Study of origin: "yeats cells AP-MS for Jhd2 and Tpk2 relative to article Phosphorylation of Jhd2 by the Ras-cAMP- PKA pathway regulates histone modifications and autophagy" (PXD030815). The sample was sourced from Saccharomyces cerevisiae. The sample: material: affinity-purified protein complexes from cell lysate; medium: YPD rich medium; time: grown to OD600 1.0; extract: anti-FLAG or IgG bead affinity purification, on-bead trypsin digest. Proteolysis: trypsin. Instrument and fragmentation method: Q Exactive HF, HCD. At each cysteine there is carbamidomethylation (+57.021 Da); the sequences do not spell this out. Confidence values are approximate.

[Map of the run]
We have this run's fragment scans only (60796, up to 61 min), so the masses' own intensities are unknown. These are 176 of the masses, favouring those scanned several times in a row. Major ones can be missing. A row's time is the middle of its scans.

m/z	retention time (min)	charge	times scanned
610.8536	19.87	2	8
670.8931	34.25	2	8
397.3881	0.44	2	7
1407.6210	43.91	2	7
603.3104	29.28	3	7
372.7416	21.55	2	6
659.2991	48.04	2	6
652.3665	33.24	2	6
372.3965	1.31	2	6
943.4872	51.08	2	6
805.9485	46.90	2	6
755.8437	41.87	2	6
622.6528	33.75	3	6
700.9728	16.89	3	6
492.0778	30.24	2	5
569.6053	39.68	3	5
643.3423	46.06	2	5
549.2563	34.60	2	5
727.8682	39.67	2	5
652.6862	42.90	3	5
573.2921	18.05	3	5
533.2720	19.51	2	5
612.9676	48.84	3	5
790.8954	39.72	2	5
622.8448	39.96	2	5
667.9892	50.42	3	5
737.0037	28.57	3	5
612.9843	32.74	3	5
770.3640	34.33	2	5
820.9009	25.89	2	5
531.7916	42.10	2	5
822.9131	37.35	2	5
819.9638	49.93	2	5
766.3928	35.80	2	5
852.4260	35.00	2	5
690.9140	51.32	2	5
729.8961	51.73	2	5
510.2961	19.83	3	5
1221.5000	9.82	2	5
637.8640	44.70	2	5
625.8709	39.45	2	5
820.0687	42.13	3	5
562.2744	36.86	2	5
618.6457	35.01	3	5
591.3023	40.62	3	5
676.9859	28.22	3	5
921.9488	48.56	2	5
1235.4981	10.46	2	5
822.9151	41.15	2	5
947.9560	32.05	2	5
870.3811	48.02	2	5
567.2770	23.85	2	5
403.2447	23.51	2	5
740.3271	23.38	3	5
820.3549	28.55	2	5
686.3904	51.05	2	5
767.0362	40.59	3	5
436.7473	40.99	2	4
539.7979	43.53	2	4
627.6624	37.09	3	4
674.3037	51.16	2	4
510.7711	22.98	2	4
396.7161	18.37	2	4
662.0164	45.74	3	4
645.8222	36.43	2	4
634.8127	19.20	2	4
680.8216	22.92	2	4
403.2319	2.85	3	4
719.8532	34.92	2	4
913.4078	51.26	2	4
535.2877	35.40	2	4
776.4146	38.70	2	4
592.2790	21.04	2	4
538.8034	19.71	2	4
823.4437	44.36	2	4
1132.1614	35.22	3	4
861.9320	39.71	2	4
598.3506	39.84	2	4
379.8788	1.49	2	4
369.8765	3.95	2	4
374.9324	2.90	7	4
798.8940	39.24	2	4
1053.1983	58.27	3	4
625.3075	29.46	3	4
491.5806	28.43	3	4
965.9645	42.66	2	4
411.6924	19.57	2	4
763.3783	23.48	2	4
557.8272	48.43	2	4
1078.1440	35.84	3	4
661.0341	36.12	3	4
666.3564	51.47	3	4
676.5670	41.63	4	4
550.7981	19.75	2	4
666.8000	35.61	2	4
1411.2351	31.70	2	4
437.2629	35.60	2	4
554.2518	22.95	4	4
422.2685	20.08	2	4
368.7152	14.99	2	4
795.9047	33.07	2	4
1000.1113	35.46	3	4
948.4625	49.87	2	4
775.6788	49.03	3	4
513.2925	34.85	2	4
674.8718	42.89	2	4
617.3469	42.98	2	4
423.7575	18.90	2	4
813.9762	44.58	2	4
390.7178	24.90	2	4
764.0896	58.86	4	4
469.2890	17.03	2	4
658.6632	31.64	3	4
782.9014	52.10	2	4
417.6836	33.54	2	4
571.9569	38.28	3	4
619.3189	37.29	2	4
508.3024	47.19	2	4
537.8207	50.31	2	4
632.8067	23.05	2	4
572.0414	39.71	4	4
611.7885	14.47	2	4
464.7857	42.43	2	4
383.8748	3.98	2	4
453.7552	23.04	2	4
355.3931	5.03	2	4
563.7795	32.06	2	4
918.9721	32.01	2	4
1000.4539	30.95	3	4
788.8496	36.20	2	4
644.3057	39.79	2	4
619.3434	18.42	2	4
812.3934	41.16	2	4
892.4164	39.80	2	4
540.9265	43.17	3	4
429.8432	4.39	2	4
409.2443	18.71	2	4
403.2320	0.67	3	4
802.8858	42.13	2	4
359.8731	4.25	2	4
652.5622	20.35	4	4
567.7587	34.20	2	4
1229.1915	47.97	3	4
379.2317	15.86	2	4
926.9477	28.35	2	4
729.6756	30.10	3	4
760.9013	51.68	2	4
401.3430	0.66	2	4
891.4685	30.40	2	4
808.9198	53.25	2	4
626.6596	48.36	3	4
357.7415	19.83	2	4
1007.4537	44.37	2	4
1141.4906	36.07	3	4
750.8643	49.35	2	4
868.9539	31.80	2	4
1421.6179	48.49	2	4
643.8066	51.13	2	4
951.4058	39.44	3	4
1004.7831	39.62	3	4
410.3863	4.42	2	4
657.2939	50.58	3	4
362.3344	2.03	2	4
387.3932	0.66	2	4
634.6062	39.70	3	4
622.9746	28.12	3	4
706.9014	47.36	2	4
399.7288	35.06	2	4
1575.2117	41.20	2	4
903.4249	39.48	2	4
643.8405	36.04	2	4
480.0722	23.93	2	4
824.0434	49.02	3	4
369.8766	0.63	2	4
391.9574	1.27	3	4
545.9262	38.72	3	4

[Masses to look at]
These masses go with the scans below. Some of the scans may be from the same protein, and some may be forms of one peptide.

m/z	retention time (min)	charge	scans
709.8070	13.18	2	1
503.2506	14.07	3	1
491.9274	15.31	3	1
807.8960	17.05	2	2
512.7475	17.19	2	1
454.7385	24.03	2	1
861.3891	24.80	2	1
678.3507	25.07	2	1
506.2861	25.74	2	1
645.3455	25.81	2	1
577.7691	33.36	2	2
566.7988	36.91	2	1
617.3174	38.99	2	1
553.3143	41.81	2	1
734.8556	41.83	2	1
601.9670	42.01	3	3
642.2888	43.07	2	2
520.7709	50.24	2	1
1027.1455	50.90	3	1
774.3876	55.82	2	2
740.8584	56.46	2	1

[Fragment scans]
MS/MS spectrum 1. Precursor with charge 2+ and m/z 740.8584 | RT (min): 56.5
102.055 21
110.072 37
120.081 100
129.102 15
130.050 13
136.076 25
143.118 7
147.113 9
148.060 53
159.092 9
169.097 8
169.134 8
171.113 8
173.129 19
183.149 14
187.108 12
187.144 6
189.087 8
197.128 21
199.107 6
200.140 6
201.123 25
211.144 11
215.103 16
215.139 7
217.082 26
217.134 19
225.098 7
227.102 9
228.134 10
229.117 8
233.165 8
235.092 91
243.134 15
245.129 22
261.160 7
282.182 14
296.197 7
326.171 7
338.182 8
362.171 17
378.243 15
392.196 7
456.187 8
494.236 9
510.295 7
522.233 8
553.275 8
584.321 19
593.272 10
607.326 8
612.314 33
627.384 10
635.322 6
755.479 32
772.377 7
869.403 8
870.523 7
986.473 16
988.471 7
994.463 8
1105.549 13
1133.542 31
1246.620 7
Candidate: VDFIHPGYGFLSE (very strong)
Source protein: Pyruvate carboxylase 2 (PYC2, P32327) (or a close relative)
Fragment annotation: 148.06 -> y1, 235.09 -> y2, 869.40 -> y8, 215.10 -> b2, 362.17 -> b3, 612.31 -> b5, 986.47 -> b9, 1133.54 -> b10, 1246.62 -> b11, 130.05 -> y1-H2O, 217.08 -> y2-H2O, 187.11 -> a2, 584.32 -> a5, 1105.55 -> a10, 173.13 -> internal LS-CO, 201.12 -> internal LS, 233.17 -> internal FI-CO, 261.16 -> internal FI, 522.23 -> internal PGYGF, 635.32 -> internal PGYGFL, 102.06 -> imm E, 110.07 -> imm H, 120.08 -> imm F, 136.08 -> imm Y

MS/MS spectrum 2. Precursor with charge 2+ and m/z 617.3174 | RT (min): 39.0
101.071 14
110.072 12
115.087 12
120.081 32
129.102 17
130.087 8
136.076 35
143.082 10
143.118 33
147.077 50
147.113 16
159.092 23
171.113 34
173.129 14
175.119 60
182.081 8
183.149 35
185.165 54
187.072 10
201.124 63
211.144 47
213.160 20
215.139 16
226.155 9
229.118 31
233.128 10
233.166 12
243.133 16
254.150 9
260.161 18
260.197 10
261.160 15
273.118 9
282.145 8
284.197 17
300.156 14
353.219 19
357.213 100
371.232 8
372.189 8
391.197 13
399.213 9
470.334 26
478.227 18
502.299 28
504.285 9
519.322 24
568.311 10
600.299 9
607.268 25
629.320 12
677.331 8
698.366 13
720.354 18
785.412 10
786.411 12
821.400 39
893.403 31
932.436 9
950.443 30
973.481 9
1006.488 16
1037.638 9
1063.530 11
Candidate: GLLETIESSER (very strong)
Source protein: Decapping nuclease RAI1 (RAI1, P53063)
Fragment annotation: 175.12 -> y1, 391.20 -> y3, 478.23 -> y4, 607.27 -> y5, 720.35 -> y6, 821.40 -> y7, 950.44 -> y8, 1063.53 -> y9, 171.11 -> b2, 284.20 -> b3, 932.44 -> y8-H2O, 143.12 -> a2

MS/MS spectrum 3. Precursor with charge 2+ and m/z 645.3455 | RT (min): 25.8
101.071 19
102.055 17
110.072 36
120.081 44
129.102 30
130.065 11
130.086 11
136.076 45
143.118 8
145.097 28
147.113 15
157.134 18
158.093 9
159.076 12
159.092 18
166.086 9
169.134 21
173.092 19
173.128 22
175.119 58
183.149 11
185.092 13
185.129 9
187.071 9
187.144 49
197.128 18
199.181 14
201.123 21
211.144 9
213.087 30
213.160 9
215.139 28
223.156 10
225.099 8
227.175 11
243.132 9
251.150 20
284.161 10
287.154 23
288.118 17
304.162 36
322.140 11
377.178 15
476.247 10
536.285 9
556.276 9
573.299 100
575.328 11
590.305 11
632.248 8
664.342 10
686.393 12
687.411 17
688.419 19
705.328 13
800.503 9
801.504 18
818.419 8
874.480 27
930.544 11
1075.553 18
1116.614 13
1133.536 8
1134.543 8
Candidate: TLSNPLQYTPR (very strong)
Source protein: Decapping nuclease RAI1 (RAI1, P53063)
Fragment annotation: 175.12 -> y1, 536.29 -> y4, 664.34 -> y5, 874.48 -> y7, 1075.55 -> y9, 215.14 -> b2, 158.09 -> y1-NH3, 197.13 -> b2-H2O, 284.16 -> b3-H2O, 187.14 -> a2, 101.07 -> imm Q, 136.08 -> imm Y

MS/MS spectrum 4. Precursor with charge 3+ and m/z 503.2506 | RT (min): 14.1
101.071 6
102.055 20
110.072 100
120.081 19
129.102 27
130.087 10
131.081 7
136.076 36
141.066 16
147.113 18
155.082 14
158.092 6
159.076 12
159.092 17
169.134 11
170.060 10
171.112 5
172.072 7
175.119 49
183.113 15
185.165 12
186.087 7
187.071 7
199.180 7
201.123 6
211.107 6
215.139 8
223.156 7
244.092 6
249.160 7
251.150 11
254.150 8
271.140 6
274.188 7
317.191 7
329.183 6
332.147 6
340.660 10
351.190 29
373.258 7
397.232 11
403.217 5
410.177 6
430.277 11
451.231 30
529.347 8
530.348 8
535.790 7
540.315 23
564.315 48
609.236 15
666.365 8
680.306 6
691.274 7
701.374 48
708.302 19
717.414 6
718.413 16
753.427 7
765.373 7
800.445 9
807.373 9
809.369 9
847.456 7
Candidate: ADNHGNVVHLFER (very strong)
Source protein: Pyruvate carboxylase 2 (PYC2, P32327) (or a close relative)
Fragment annotation: 175.12 -> y1, 451.23 -> y3, 564.32 -> y4, 701.37 -> y5, 351.19 -> y5^2+, 800.45 -> y6, 535.79 -> y9^2+, 403.22 -> y10^3+, 187.07 -> b2, 609.24 -> b6, 708.30 -> b7, 807.37 -> b8, 158.09 -> y1-NH3, 691.27 -> b7-NH3, 159.08 -> a2, 680.31 -> a7, 172.07 -> internal GN, 223.16 -> internal HL-CO, 251.15 -> internal HL, 271.14 -> internal GNV, 102.06 -> imm E, 110.07 -> imm H, 120.08 -> imm F

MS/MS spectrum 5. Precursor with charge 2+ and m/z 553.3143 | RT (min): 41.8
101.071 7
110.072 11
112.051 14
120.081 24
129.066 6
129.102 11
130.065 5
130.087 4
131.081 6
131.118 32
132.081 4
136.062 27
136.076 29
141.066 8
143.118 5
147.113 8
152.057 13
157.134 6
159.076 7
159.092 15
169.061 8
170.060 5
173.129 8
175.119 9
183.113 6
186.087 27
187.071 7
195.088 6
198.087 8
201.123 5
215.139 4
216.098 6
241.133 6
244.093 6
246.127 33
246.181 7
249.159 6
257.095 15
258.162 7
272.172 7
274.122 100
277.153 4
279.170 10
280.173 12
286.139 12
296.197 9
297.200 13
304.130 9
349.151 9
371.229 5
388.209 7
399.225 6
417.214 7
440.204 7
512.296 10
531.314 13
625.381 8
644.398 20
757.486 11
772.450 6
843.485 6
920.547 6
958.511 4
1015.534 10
Candidate: ANYLLGDIVK (very strong)
Source protein: Pyruvate carboxylase 2 (PYC2, P32327) (or a close relative)
Fragment annotation: 147.11 -> y1, 246.18 -> y2, 531.31 -> y5, 644.40 -> y6, 757.49 -> y7, 920.55 -> y8, 186.09 -> b2, 349.15 -> b3, 129.10 -> y1-H2O, 130.09 -> y1-NH3, 169.06 -> b2-NH3, 136.08 -> imm Y

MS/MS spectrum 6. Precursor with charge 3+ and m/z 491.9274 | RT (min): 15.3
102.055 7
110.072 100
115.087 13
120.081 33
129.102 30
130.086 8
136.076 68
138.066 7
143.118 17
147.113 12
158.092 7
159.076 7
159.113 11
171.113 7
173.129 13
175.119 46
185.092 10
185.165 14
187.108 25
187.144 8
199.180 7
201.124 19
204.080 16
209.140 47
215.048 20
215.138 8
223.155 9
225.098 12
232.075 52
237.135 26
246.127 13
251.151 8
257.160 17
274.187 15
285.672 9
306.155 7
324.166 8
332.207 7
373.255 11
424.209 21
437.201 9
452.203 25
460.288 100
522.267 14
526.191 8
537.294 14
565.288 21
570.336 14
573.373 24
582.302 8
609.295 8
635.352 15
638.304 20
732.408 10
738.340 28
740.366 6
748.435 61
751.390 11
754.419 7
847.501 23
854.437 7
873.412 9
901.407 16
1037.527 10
Candidate: IVSHGDEYISVVR (very strong)
Source protein: Decapping nuclease RAI1 (RAI1, P53063)
Fragment annotation: 175.12 -> y1, 274.19 -> y2, 373.26 -> y3, 460.29 -> y4, 573.37 -> y5, 1037.53 -> y9, 609.30 -> b6, 738.34 -> b7, 901.41 -> b8, 158.09 -> y1-NH3, 257.16 -> y2-NH3, 185.17 -> a2, 873.41 -> a8, 306.16 -> internal VSH-H2O, 324.17 -> internal VSH, 102.06 -> imm E, 110.07 -> imm H, 136.08 -> imm Y

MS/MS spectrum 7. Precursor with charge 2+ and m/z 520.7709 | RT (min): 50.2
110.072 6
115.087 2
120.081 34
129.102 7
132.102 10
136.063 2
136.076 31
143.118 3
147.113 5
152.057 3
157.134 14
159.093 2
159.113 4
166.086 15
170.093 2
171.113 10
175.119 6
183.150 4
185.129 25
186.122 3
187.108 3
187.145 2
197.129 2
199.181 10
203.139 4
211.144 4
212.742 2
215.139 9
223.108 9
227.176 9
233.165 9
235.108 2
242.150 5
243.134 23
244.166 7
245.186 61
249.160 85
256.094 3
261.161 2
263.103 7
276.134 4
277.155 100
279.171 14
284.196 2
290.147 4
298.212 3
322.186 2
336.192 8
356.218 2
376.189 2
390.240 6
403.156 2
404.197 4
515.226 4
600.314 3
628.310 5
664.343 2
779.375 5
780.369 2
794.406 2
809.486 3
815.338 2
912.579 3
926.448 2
Candidate: unidentified

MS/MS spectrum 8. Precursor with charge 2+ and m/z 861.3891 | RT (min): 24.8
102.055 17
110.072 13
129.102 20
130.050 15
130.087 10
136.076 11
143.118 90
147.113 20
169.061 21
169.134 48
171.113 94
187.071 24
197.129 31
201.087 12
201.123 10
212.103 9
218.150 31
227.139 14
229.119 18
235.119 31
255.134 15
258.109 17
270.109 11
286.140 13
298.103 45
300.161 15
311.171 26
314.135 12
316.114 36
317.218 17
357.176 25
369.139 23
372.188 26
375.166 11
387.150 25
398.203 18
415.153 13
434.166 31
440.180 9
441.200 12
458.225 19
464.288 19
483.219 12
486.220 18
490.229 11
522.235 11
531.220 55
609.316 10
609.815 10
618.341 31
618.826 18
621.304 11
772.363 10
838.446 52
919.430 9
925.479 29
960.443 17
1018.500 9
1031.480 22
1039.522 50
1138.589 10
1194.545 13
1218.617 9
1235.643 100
Candidate: LDGGNAYAGATISPHYD (strong)
Source protein: Pyruvate carboxylase 2 (PYC2, P32327)
Fragment annotation: 434.17 -> y3, 531.22 -> y4, 960.44 -> y9, 1031.48 -> y10, 1194.55 -> y11, 229.12 -> b2, 286.14 -> b3, 440.18 -> b5-NH3, 201.12 -> a2, 110.07 -> imm H, 136.08 -> imm Y

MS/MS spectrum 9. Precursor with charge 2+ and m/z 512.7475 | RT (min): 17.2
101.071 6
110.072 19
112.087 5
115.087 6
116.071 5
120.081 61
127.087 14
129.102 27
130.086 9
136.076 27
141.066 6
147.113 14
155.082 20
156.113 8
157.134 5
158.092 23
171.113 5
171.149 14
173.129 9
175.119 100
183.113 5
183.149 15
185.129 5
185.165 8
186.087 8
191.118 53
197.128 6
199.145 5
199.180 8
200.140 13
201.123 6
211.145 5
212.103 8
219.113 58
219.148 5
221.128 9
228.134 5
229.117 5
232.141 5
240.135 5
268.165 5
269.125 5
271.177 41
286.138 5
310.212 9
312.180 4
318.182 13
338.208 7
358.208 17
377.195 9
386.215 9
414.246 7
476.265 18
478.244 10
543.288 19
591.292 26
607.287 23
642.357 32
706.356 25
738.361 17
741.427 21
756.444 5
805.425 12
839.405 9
Candidate: GGATFDVAMR (very strong)
Source protein: Pyruvate carboxylase 2 (PYC2, P32327) (or a close relative)
Fragment annotation: 175.12 -> y1, 377.20 -> y3, 476.27 -> y4, 591.29 -> y5, 738.36 -> y6, 839.41 -> y7, 186.09 -> b3, 269.13 -> b4-H2O, 158.09 -> a3, 286.14 -> internal DVA, 112.09 -> imm R-NH3, 120.08 -> imm F

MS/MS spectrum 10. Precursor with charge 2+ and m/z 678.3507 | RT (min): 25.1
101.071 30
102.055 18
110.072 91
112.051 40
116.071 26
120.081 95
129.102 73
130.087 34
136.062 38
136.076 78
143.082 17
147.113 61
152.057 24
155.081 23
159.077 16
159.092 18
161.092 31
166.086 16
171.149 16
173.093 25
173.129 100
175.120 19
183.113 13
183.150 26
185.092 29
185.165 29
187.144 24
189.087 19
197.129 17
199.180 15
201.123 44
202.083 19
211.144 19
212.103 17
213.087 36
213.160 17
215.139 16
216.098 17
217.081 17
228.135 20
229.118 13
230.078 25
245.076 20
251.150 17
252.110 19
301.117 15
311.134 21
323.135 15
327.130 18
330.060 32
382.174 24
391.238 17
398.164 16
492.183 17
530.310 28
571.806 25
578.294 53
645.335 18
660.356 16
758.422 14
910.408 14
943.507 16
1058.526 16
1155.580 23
Candidate: SLPDNAIDHFVK (very strong)
Source protein: Pyruvate carboxylase 2 (PYC2, P32327) (or a close relative)
Fragment annotation: 147.11 -> y1, 530.31 -> y4, 645.34 -> y5, 758.42 -> y6, 943.51 -> y8, 1058.53 -> y9, 1155.58 -> y10, 578.29 -> y10^2+, 201.12 -> b2, 129.10 -> y1-H2O, 130.09 -> y1-NH3, 183.11 -> b2-H2O, 173.13 -> a2, 301.12 -> internal DNA, 327.13 -> internal PDN, 110.07 -> imm H, 120.08 -> imm F

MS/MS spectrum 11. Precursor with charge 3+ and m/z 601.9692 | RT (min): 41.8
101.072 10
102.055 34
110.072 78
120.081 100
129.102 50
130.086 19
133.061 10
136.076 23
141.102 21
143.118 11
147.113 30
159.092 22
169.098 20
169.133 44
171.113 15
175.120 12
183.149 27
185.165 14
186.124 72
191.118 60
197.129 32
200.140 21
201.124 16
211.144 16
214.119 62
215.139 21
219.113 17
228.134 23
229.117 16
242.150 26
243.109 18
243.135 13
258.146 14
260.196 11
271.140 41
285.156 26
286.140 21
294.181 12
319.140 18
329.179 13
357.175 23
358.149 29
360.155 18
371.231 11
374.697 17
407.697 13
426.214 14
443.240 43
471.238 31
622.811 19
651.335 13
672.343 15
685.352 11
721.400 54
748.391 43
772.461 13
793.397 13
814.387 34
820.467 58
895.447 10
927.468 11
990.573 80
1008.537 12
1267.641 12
Candidate: TCRPGLELEPFDLEK (strong)
Source protein: Pyruvate carboxylase 2 (PYC2, P32327) (or a close relative)
Fragment annotation: 147.11 -> y1, 651.34 -> y5, 748.39 -> y6, 374.70 -> y6^2+, 685.35 -> b6, 814.39 -> b7, 407.70 -> b7^2+, 927.47 -> b8, 129.10 -> y1-H2O, 130.09 -> y1-NH3, 258.15 -> y2-H2O, 371.23 -> y3-H2O, 102.06 -> imm E, 120.08 -> imm F

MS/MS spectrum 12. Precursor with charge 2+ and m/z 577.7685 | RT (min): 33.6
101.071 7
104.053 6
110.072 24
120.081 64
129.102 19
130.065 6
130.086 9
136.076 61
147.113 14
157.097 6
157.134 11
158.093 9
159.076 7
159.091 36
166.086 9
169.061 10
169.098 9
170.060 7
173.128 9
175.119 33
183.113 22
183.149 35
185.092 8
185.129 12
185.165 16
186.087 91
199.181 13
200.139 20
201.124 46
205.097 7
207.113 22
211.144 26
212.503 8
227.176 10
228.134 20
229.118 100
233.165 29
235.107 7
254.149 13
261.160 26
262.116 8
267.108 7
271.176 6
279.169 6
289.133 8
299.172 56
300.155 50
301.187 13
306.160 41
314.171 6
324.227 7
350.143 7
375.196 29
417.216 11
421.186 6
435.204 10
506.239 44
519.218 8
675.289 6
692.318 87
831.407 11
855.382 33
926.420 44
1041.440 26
Candidate: LDAYWAEMR (very strong)
Source protein: Pyruvate carboxylase 2 (PYC2, P32327) (or a close relative)
Fragment annotation: 175.12 -> y1, 306.16 -> y2, 435.20 -> y3, 506.24 -> y4, 692.32 -> y5, 855.38 -> y6, 926.42 -> y7, 1041.44 -> y8, 229.12 -> b2, 300.16 -> b3, 158.09 -> y1-NH3, 289.13 -> y2-NH3, 675.29 -> y5-NH3, 201.12 -> a2, 207.11 -> internal AY-CO, 235.11 -> internal AY, 421.19 -> internal AYW, 104.05 -> imm M, 136.08 -> imm Y, 159.09 -> imm W

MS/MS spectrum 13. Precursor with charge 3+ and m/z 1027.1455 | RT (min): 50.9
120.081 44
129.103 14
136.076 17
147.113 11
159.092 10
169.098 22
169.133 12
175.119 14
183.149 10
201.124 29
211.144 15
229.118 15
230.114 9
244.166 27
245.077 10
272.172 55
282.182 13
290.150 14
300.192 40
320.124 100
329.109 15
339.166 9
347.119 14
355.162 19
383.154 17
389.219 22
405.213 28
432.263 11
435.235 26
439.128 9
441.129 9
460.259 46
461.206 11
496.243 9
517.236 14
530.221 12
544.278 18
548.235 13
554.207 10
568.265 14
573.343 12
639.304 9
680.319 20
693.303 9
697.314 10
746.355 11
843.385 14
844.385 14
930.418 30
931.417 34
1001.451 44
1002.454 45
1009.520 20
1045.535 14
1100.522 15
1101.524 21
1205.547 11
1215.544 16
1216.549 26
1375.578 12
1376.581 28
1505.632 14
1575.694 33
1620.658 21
Candidate: IREDLQNRFGDIDECDVASYNMYPR at M+3 (strong)
Source protein: Pyruvate carboxylase 2 (PYC2, P32327)
Fragment annotation: 175.12 -> y1, 272.17 -> y2, 435.24 -> y3, 680.32 -> y5, 843.39 -> y6, 930.42 -> y7, 1001.45 -> y8, 1100.52 -> y9, 1215.54 -> y10, 1375.58 -> y11, 320.12 -> internal FGD, 120.08 -> imm F, 136.08 -> imm Y, 844.39 -> y6 M+1, 931.42 -> y7 M+1, 1002.45 -> y8 M+1, 1101.52 -> y9 M+1, 1216.55 -> y10 M+1, 1376.58 -> y11 M+1

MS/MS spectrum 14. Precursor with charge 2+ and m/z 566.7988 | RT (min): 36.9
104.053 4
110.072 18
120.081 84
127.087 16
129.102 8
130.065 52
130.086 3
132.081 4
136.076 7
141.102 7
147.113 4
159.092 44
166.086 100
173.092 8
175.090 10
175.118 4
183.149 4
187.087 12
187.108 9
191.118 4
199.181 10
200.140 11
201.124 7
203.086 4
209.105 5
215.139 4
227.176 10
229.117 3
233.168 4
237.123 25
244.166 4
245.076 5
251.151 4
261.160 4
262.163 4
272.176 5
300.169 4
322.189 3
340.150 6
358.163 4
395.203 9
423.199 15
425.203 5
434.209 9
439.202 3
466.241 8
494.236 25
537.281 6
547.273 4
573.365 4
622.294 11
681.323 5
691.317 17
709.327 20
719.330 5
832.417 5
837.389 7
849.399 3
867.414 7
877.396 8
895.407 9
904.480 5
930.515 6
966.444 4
Candidate: AMDEIIEIAK (very weak)
Source protein: Pyruvate carboxylase 2 (PYC2, P32327), if the peptide is right
Fragment annotation: 147.11 -> y1, 573.37 -> y5, 930.52 -> y8, 203.09 -> b2, 129.10 -> y1-H2O, 130.09 -> y1-NH3, 200.14 -> y2-H2O, 201.12 -> y2-NH3, 175.09 -> a2, 104.05 -> imm M

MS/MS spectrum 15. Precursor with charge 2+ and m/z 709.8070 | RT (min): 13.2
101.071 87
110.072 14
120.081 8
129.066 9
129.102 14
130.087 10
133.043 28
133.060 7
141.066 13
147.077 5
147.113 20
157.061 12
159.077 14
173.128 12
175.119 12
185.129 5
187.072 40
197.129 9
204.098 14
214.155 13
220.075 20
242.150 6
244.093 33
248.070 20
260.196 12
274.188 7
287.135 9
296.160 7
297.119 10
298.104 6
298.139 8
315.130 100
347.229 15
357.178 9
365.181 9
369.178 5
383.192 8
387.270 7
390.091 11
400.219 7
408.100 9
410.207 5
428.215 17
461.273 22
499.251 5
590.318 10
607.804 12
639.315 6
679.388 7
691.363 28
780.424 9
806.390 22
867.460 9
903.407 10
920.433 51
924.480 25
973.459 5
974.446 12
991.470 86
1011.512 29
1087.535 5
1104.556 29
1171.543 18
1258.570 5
Candidate: CSCSGSTYEIVR (very strong)
Source protein: Pyruvate carboxylase 2 (PYC2, P32327) (or a close relative)
Fragment annotation: 175.12 -> y1, 274.19 -> y2, 387.27 -> y3, 679.39 -> y5, 780.42 -> y6, 867.46 -> y7, 924.48 -> y8, 1011.51 -> y9, 1171.54 -> y10, 1258.57 -> y11, 248.07 -> b2, 408.10 -> b3, 390.09 -> b3-H2O, 133.04 -> a1, 220.08 -> a2
Looks chimeric with: ADQLANDTENSIK, 2+, precursor 709.84. Ions: 147.11 -> y1, 187.07 -> b2, 260.20 -> y2, 315.13 -> b3, 347.23 -> y3, 428.22 -> b4, 461.27 -> y4, 499.25 -> b5, 590.32 -> y5, 691.36 -> y6, 806.39 -> y7, 920.43 -> y8, 991.47 -> y9, 1104.56 -> y10

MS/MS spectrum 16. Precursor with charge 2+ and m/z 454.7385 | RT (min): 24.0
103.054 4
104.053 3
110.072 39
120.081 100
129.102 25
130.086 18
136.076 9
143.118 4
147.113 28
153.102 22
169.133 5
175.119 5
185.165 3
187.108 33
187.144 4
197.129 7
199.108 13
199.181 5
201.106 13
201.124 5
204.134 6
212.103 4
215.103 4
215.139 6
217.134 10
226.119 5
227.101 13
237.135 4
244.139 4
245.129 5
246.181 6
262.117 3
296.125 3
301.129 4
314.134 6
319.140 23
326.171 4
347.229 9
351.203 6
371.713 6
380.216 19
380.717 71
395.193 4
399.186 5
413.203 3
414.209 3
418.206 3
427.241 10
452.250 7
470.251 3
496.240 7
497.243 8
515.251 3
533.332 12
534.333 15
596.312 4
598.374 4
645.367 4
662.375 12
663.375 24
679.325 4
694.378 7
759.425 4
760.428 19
Candidate: DVEITFGK (very strong)
Source protein: Exosome complex component RRP45 (RRP45, Q05636)
Fragment annotation: 147.11 -> y1, 204.13 -> y2, 351.20 -> y3, 452.25 -> y4, 694.38 -> y6, 215.10 -> b2, 129.10 -> y1-H2O, 130.09 -> y1-NH3, 187.11 -> a2, 120.08 -> imm F

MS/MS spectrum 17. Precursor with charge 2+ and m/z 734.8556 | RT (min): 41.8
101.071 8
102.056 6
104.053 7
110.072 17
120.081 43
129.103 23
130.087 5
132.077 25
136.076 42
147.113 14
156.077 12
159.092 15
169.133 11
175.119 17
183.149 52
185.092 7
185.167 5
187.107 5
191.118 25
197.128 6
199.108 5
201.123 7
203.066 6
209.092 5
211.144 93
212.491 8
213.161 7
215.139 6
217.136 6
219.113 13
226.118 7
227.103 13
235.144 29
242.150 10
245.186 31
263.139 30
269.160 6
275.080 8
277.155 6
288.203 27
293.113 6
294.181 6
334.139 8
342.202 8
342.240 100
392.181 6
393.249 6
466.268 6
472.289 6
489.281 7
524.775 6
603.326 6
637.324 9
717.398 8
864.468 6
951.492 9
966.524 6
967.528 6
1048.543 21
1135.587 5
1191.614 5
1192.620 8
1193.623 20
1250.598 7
Candidate: AFDSPSFNTVDLR (very strong)
Source protein: Decapping nuclease RAI1 (RAI1, P53063)
Fragment annotation: 175.12 -> y1, 288.20 -> y2, 717.40 -> y6, 864.47 -> y7, 951.49 -> y8, 1048.54 -> y9, 524.78 -> y9^2+, 1135.59 -> y10, 1250.60 -> y11, 219.11 -> b2, 334.14 -> b3, 191.12 -> a2, 120.08 -> imm F

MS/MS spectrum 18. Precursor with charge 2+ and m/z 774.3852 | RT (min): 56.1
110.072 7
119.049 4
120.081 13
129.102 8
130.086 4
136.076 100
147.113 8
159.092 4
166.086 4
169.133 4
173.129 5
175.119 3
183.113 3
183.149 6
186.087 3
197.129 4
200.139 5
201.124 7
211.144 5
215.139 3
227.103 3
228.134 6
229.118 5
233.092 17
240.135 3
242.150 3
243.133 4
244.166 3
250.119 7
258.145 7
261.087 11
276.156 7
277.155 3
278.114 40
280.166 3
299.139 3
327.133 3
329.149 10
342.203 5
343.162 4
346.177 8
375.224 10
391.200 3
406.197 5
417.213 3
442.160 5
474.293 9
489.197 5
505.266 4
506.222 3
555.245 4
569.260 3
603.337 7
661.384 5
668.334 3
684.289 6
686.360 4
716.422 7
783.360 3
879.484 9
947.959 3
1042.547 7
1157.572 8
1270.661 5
Candidate: YNLDYYLEVVEK (very strong)
Source protein: Pyruvate carboxylase 2 (PYC2, P32327)
Fragment annotation: 147.11 -> y1, 276.16 -> y2, 375.22 -> y3, 474.29 -> y4, 603.34 -> y5, 716.42 -> y6, 879.48 -> y7, 1042.55 -> y8, 1157.57 -> y9, 1270.66 -> y10, 278.11 -> b2, 391.20 -> b3, 506.22 -> b4, 129.10 -> y1-H2O, 130.09 -> y1-NH3, 258.15 -> y2-H2O, 261.09 -> b2-NH3, 489.20 -> b4-NH3, 250.12 -> a2, 200.14 -> internal NL-CO, 201.12 -> internal LD-CO, 215.14 -> internal LE-CO, 228.13 -> internal NL, 229.12 -> internal LD, 243.13 -> internal LE, 277.16 -> internal YL, 299.14 -> internal YY-CO, 327.13 -> internal YY, 342.20 -> internal LEV, 343.16 -> internal NLD, 406.20 -> internal YLE, 442.16 -> internal DYY, 505.27 -> internal YLEV, 555.25 -> internal LDYY, 569.26 -> internal YYLE, 136.08 -> imm Y

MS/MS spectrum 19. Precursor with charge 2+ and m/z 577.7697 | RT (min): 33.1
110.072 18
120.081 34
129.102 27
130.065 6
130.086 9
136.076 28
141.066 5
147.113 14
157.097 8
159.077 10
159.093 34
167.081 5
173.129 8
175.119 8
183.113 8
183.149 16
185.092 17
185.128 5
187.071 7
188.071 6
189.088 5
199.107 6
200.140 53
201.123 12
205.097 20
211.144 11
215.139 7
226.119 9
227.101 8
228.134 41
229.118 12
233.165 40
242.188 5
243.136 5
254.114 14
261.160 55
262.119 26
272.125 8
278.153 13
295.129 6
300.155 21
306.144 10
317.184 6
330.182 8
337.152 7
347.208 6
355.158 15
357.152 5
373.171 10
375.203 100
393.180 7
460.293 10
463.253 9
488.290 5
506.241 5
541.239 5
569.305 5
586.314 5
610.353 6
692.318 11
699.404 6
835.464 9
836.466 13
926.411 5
The same precursor as scan 12 and at about the same time. The peaks in common include scan 12's b2, b3, y1, y4, y5 and y7.
Candidate: LDAYWAEMR (moderate)
Source protein: Pyruvate carboxylase 2 (PYC2, P32327) (or a close relative), if the peptide is right
Fragment annotation: 175.12 -> y1, 506.24 -> y4, 692.32 -> y5, 926.41 -> y7, 229.12 -> b2, 300.16 -> b3, 201.12 -> a2, 136.08 -> imm Y, 159.09 -> imm W

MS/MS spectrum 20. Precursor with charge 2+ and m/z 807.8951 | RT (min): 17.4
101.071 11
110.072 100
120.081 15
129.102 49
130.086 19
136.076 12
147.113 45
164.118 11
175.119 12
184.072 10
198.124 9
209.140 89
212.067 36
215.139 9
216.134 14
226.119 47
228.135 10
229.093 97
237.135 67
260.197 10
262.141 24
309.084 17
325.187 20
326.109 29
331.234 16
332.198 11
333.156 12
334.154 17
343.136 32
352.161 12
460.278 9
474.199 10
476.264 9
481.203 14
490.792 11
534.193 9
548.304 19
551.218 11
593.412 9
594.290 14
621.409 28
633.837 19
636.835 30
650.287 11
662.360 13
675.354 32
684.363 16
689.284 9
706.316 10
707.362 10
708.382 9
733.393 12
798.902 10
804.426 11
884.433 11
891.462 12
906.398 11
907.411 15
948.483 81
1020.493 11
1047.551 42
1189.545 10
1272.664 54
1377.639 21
Candidate: NNNPQVGSACLEAIK (very strong)
Source protein: Decapping nuclease RAI1 (RAI1, P53063)
Fragment annotation: 147.11 -> y1, 260.20 -> y2, 331.23 -> y3, 460.28 -> y4, 733.39 -> y6, 804.43 -> y7, 891.46 -> y8, 948.48 -> y9, 1047.55 -> y10, 1272.66 -> y12, 636.84 -> y12^2+, 229.09 -> b2, 343.14 -> b3, 129.10 -> y1-H2O, 130.09 -> y1-NH3, 212.07 -> b2-NH3, 326.11 -> b3-NH3, 551.22 -> b5-NH3, 650.29 -> b6-NH3, 798.90 -> p-H2O^2+, 325.19 -> internal PQV, 474.20 -> internal ACLE, 101.07 -> imm Q

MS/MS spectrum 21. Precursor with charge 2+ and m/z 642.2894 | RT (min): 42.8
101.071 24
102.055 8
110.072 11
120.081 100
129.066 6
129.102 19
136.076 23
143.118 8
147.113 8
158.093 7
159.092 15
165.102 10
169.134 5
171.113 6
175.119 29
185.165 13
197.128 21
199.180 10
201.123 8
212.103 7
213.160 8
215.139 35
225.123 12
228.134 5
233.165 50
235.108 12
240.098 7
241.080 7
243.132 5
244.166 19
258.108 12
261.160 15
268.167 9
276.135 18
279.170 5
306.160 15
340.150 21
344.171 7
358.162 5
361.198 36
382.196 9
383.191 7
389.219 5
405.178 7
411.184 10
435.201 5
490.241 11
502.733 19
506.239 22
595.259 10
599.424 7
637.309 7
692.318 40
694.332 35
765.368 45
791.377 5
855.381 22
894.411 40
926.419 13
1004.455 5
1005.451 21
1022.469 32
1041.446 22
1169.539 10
Compared with scan 12, this peptide measures about 129.04 Da heavier. The peaks in common include that scan's y1, y2, y3, y4, y5, y6, y7 and y8. Moved by the same mass: that scan's b2 to 358.16 (b3 here).
Candidate: ELDAYWAEMR (very strong)
Source protein: Pyruvate carboxylase 2 (PYC2, P32327) (or a close relative)
Fragment annotation: 175.12 -> y1, 306.16 -> y2, 435.20 -> y3, 506.24 -> y4, 692.32 -> y5, 855.38 -> y6, 926.42 -> y7, 1041.45 -> y8, 243.13 -> b2, 358.16 -> b3, 158.09 -> y1-NH3, 225.12 -> b2-H2O, 340.15 -> b3-H2O, 411.18 -> b4-H2O, 102.06 -> a1, 215.14 -> a2, 136.08 -> imm Y, 159.09 -> imm W
Looks chimeric with: IFQEAGFEWR, 2+, precursor 641.81. Ions: 261.16 -> b2, 361.20 -> y2, 389.22 -> b3, 490.24 -> y3, 637.31 -> y4, 694.33 -> y5, 765.37 -> y6, 894.41 -> y7, 1022.47 -> y8, 1169.54 -> y9

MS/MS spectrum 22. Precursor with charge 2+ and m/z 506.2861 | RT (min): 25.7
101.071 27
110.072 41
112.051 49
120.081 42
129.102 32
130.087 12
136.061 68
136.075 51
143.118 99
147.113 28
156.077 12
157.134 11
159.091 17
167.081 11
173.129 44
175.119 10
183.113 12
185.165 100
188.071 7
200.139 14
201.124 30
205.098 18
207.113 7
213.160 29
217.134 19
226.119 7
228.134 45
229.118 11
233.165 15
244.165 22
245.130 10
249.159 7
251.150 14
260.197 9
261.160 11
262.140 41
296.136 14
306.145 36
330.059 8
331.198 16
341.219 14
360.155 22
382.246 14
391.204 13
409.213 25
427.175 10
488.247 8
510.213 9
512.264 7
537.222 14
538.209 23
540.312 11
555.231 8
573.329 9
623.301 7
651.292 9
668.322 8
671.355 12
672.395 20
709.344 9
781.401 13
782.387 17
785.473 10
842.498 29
Candidate: IVQMGTHIL (weak)
Source protein: Pyruvate carboxylase 2 (PYC2, P32327) (or a close relative), if the peptide is right
Fragment annotation: 382.25 -> y3, 540.31 -> y5, 671.36 -> y6, 213.16 -> b2, 341.22 -> b3, 781.40 -> y7-H2O, 782.39 -> y7-NH3, 391.20 -> y7-H2O^2+, 185.17 -> a2, 101.07 -> imm Q, 110.07 -> imm H

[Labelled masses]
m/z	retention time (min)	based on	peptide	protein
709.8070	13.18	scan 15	CSCSGSTYEIVR	PYC2 (or a close relative)
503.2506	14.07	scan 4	ADNHGNVVHLFER	PYC2 (or a close relative)
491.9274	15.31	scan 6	IVSHGDEYISVVR	RAI1
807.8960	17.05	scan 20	NNNPQVGSACLEAIK	RAI1
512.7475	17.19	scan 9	GGATFDVAMR	PYC2 (or a close relative)
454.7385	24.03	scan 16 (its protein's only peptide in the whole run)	DVEITFGK	RRP45 (rests on one peptide)
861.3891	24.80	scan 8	LDGGNAYAGATISPHYD	PYC2
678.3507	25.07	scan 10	SLPDNAIDHFVK	PYC2 (or a close relative)
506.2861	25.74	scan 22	IVQMGTHIL (uncertain)	PYC2 (or a close relative), if the peptide is right
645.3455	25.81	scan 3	TLSNPLQYTPR	RAI1
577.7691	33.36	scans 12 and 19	LDAYWAEMR	PYC2 (or a close relative)
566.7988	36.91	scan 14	AMDEIIEIAK (only a guess)	PYC2, if the peptide is right
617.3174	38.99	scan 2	GLLETIESSER	RAI1
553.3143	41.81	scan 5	ANYLLGDIVK	PYC2 (or a close relative)
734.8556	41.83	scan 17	AFDSPSFNTVDLR	RAI1
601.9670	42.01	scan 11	TCRPGLELEPFDLEK	PYC2 (or a close relative)
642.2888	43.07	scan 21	ELDAYWAEMR	PYC2 (or a close relative)
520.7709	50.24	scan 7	no label	-
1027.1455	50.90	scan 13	IREDLQNRFGDIDECDVASYNMYPR at M+3	PYC2
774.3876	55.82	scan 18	YNLDYYLEVVEK	PYC2
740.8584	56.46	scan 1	VDFIHPGYGFLSE	PYC2 (or a close relative)

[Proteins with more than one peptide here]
- Scans 1, 4, 5, 8, 9, 10, 11, 12, 13, 15, 18 and 21: 12 peptides of Pyruvate carboxylase 2 (PYC2, P32327). These scans cover residues 96-108, 236-248, 392-408, 414-425, 603-612, 648-659, 712-723, 826-835, 888-897 and 967-1006 of its 1180 residues. 9 of the peptides could also come from a close relative. Scans 14, 19 and 22 may belong here too.
- Scans 2, 3, 6, 17 and 20: 5 peptides of Decapping nuclease RAI1 (RAI1, P53063). These scans cover residues 81-91, 115-127, 176-186, 196-208 and 304-318 of its 387 residues.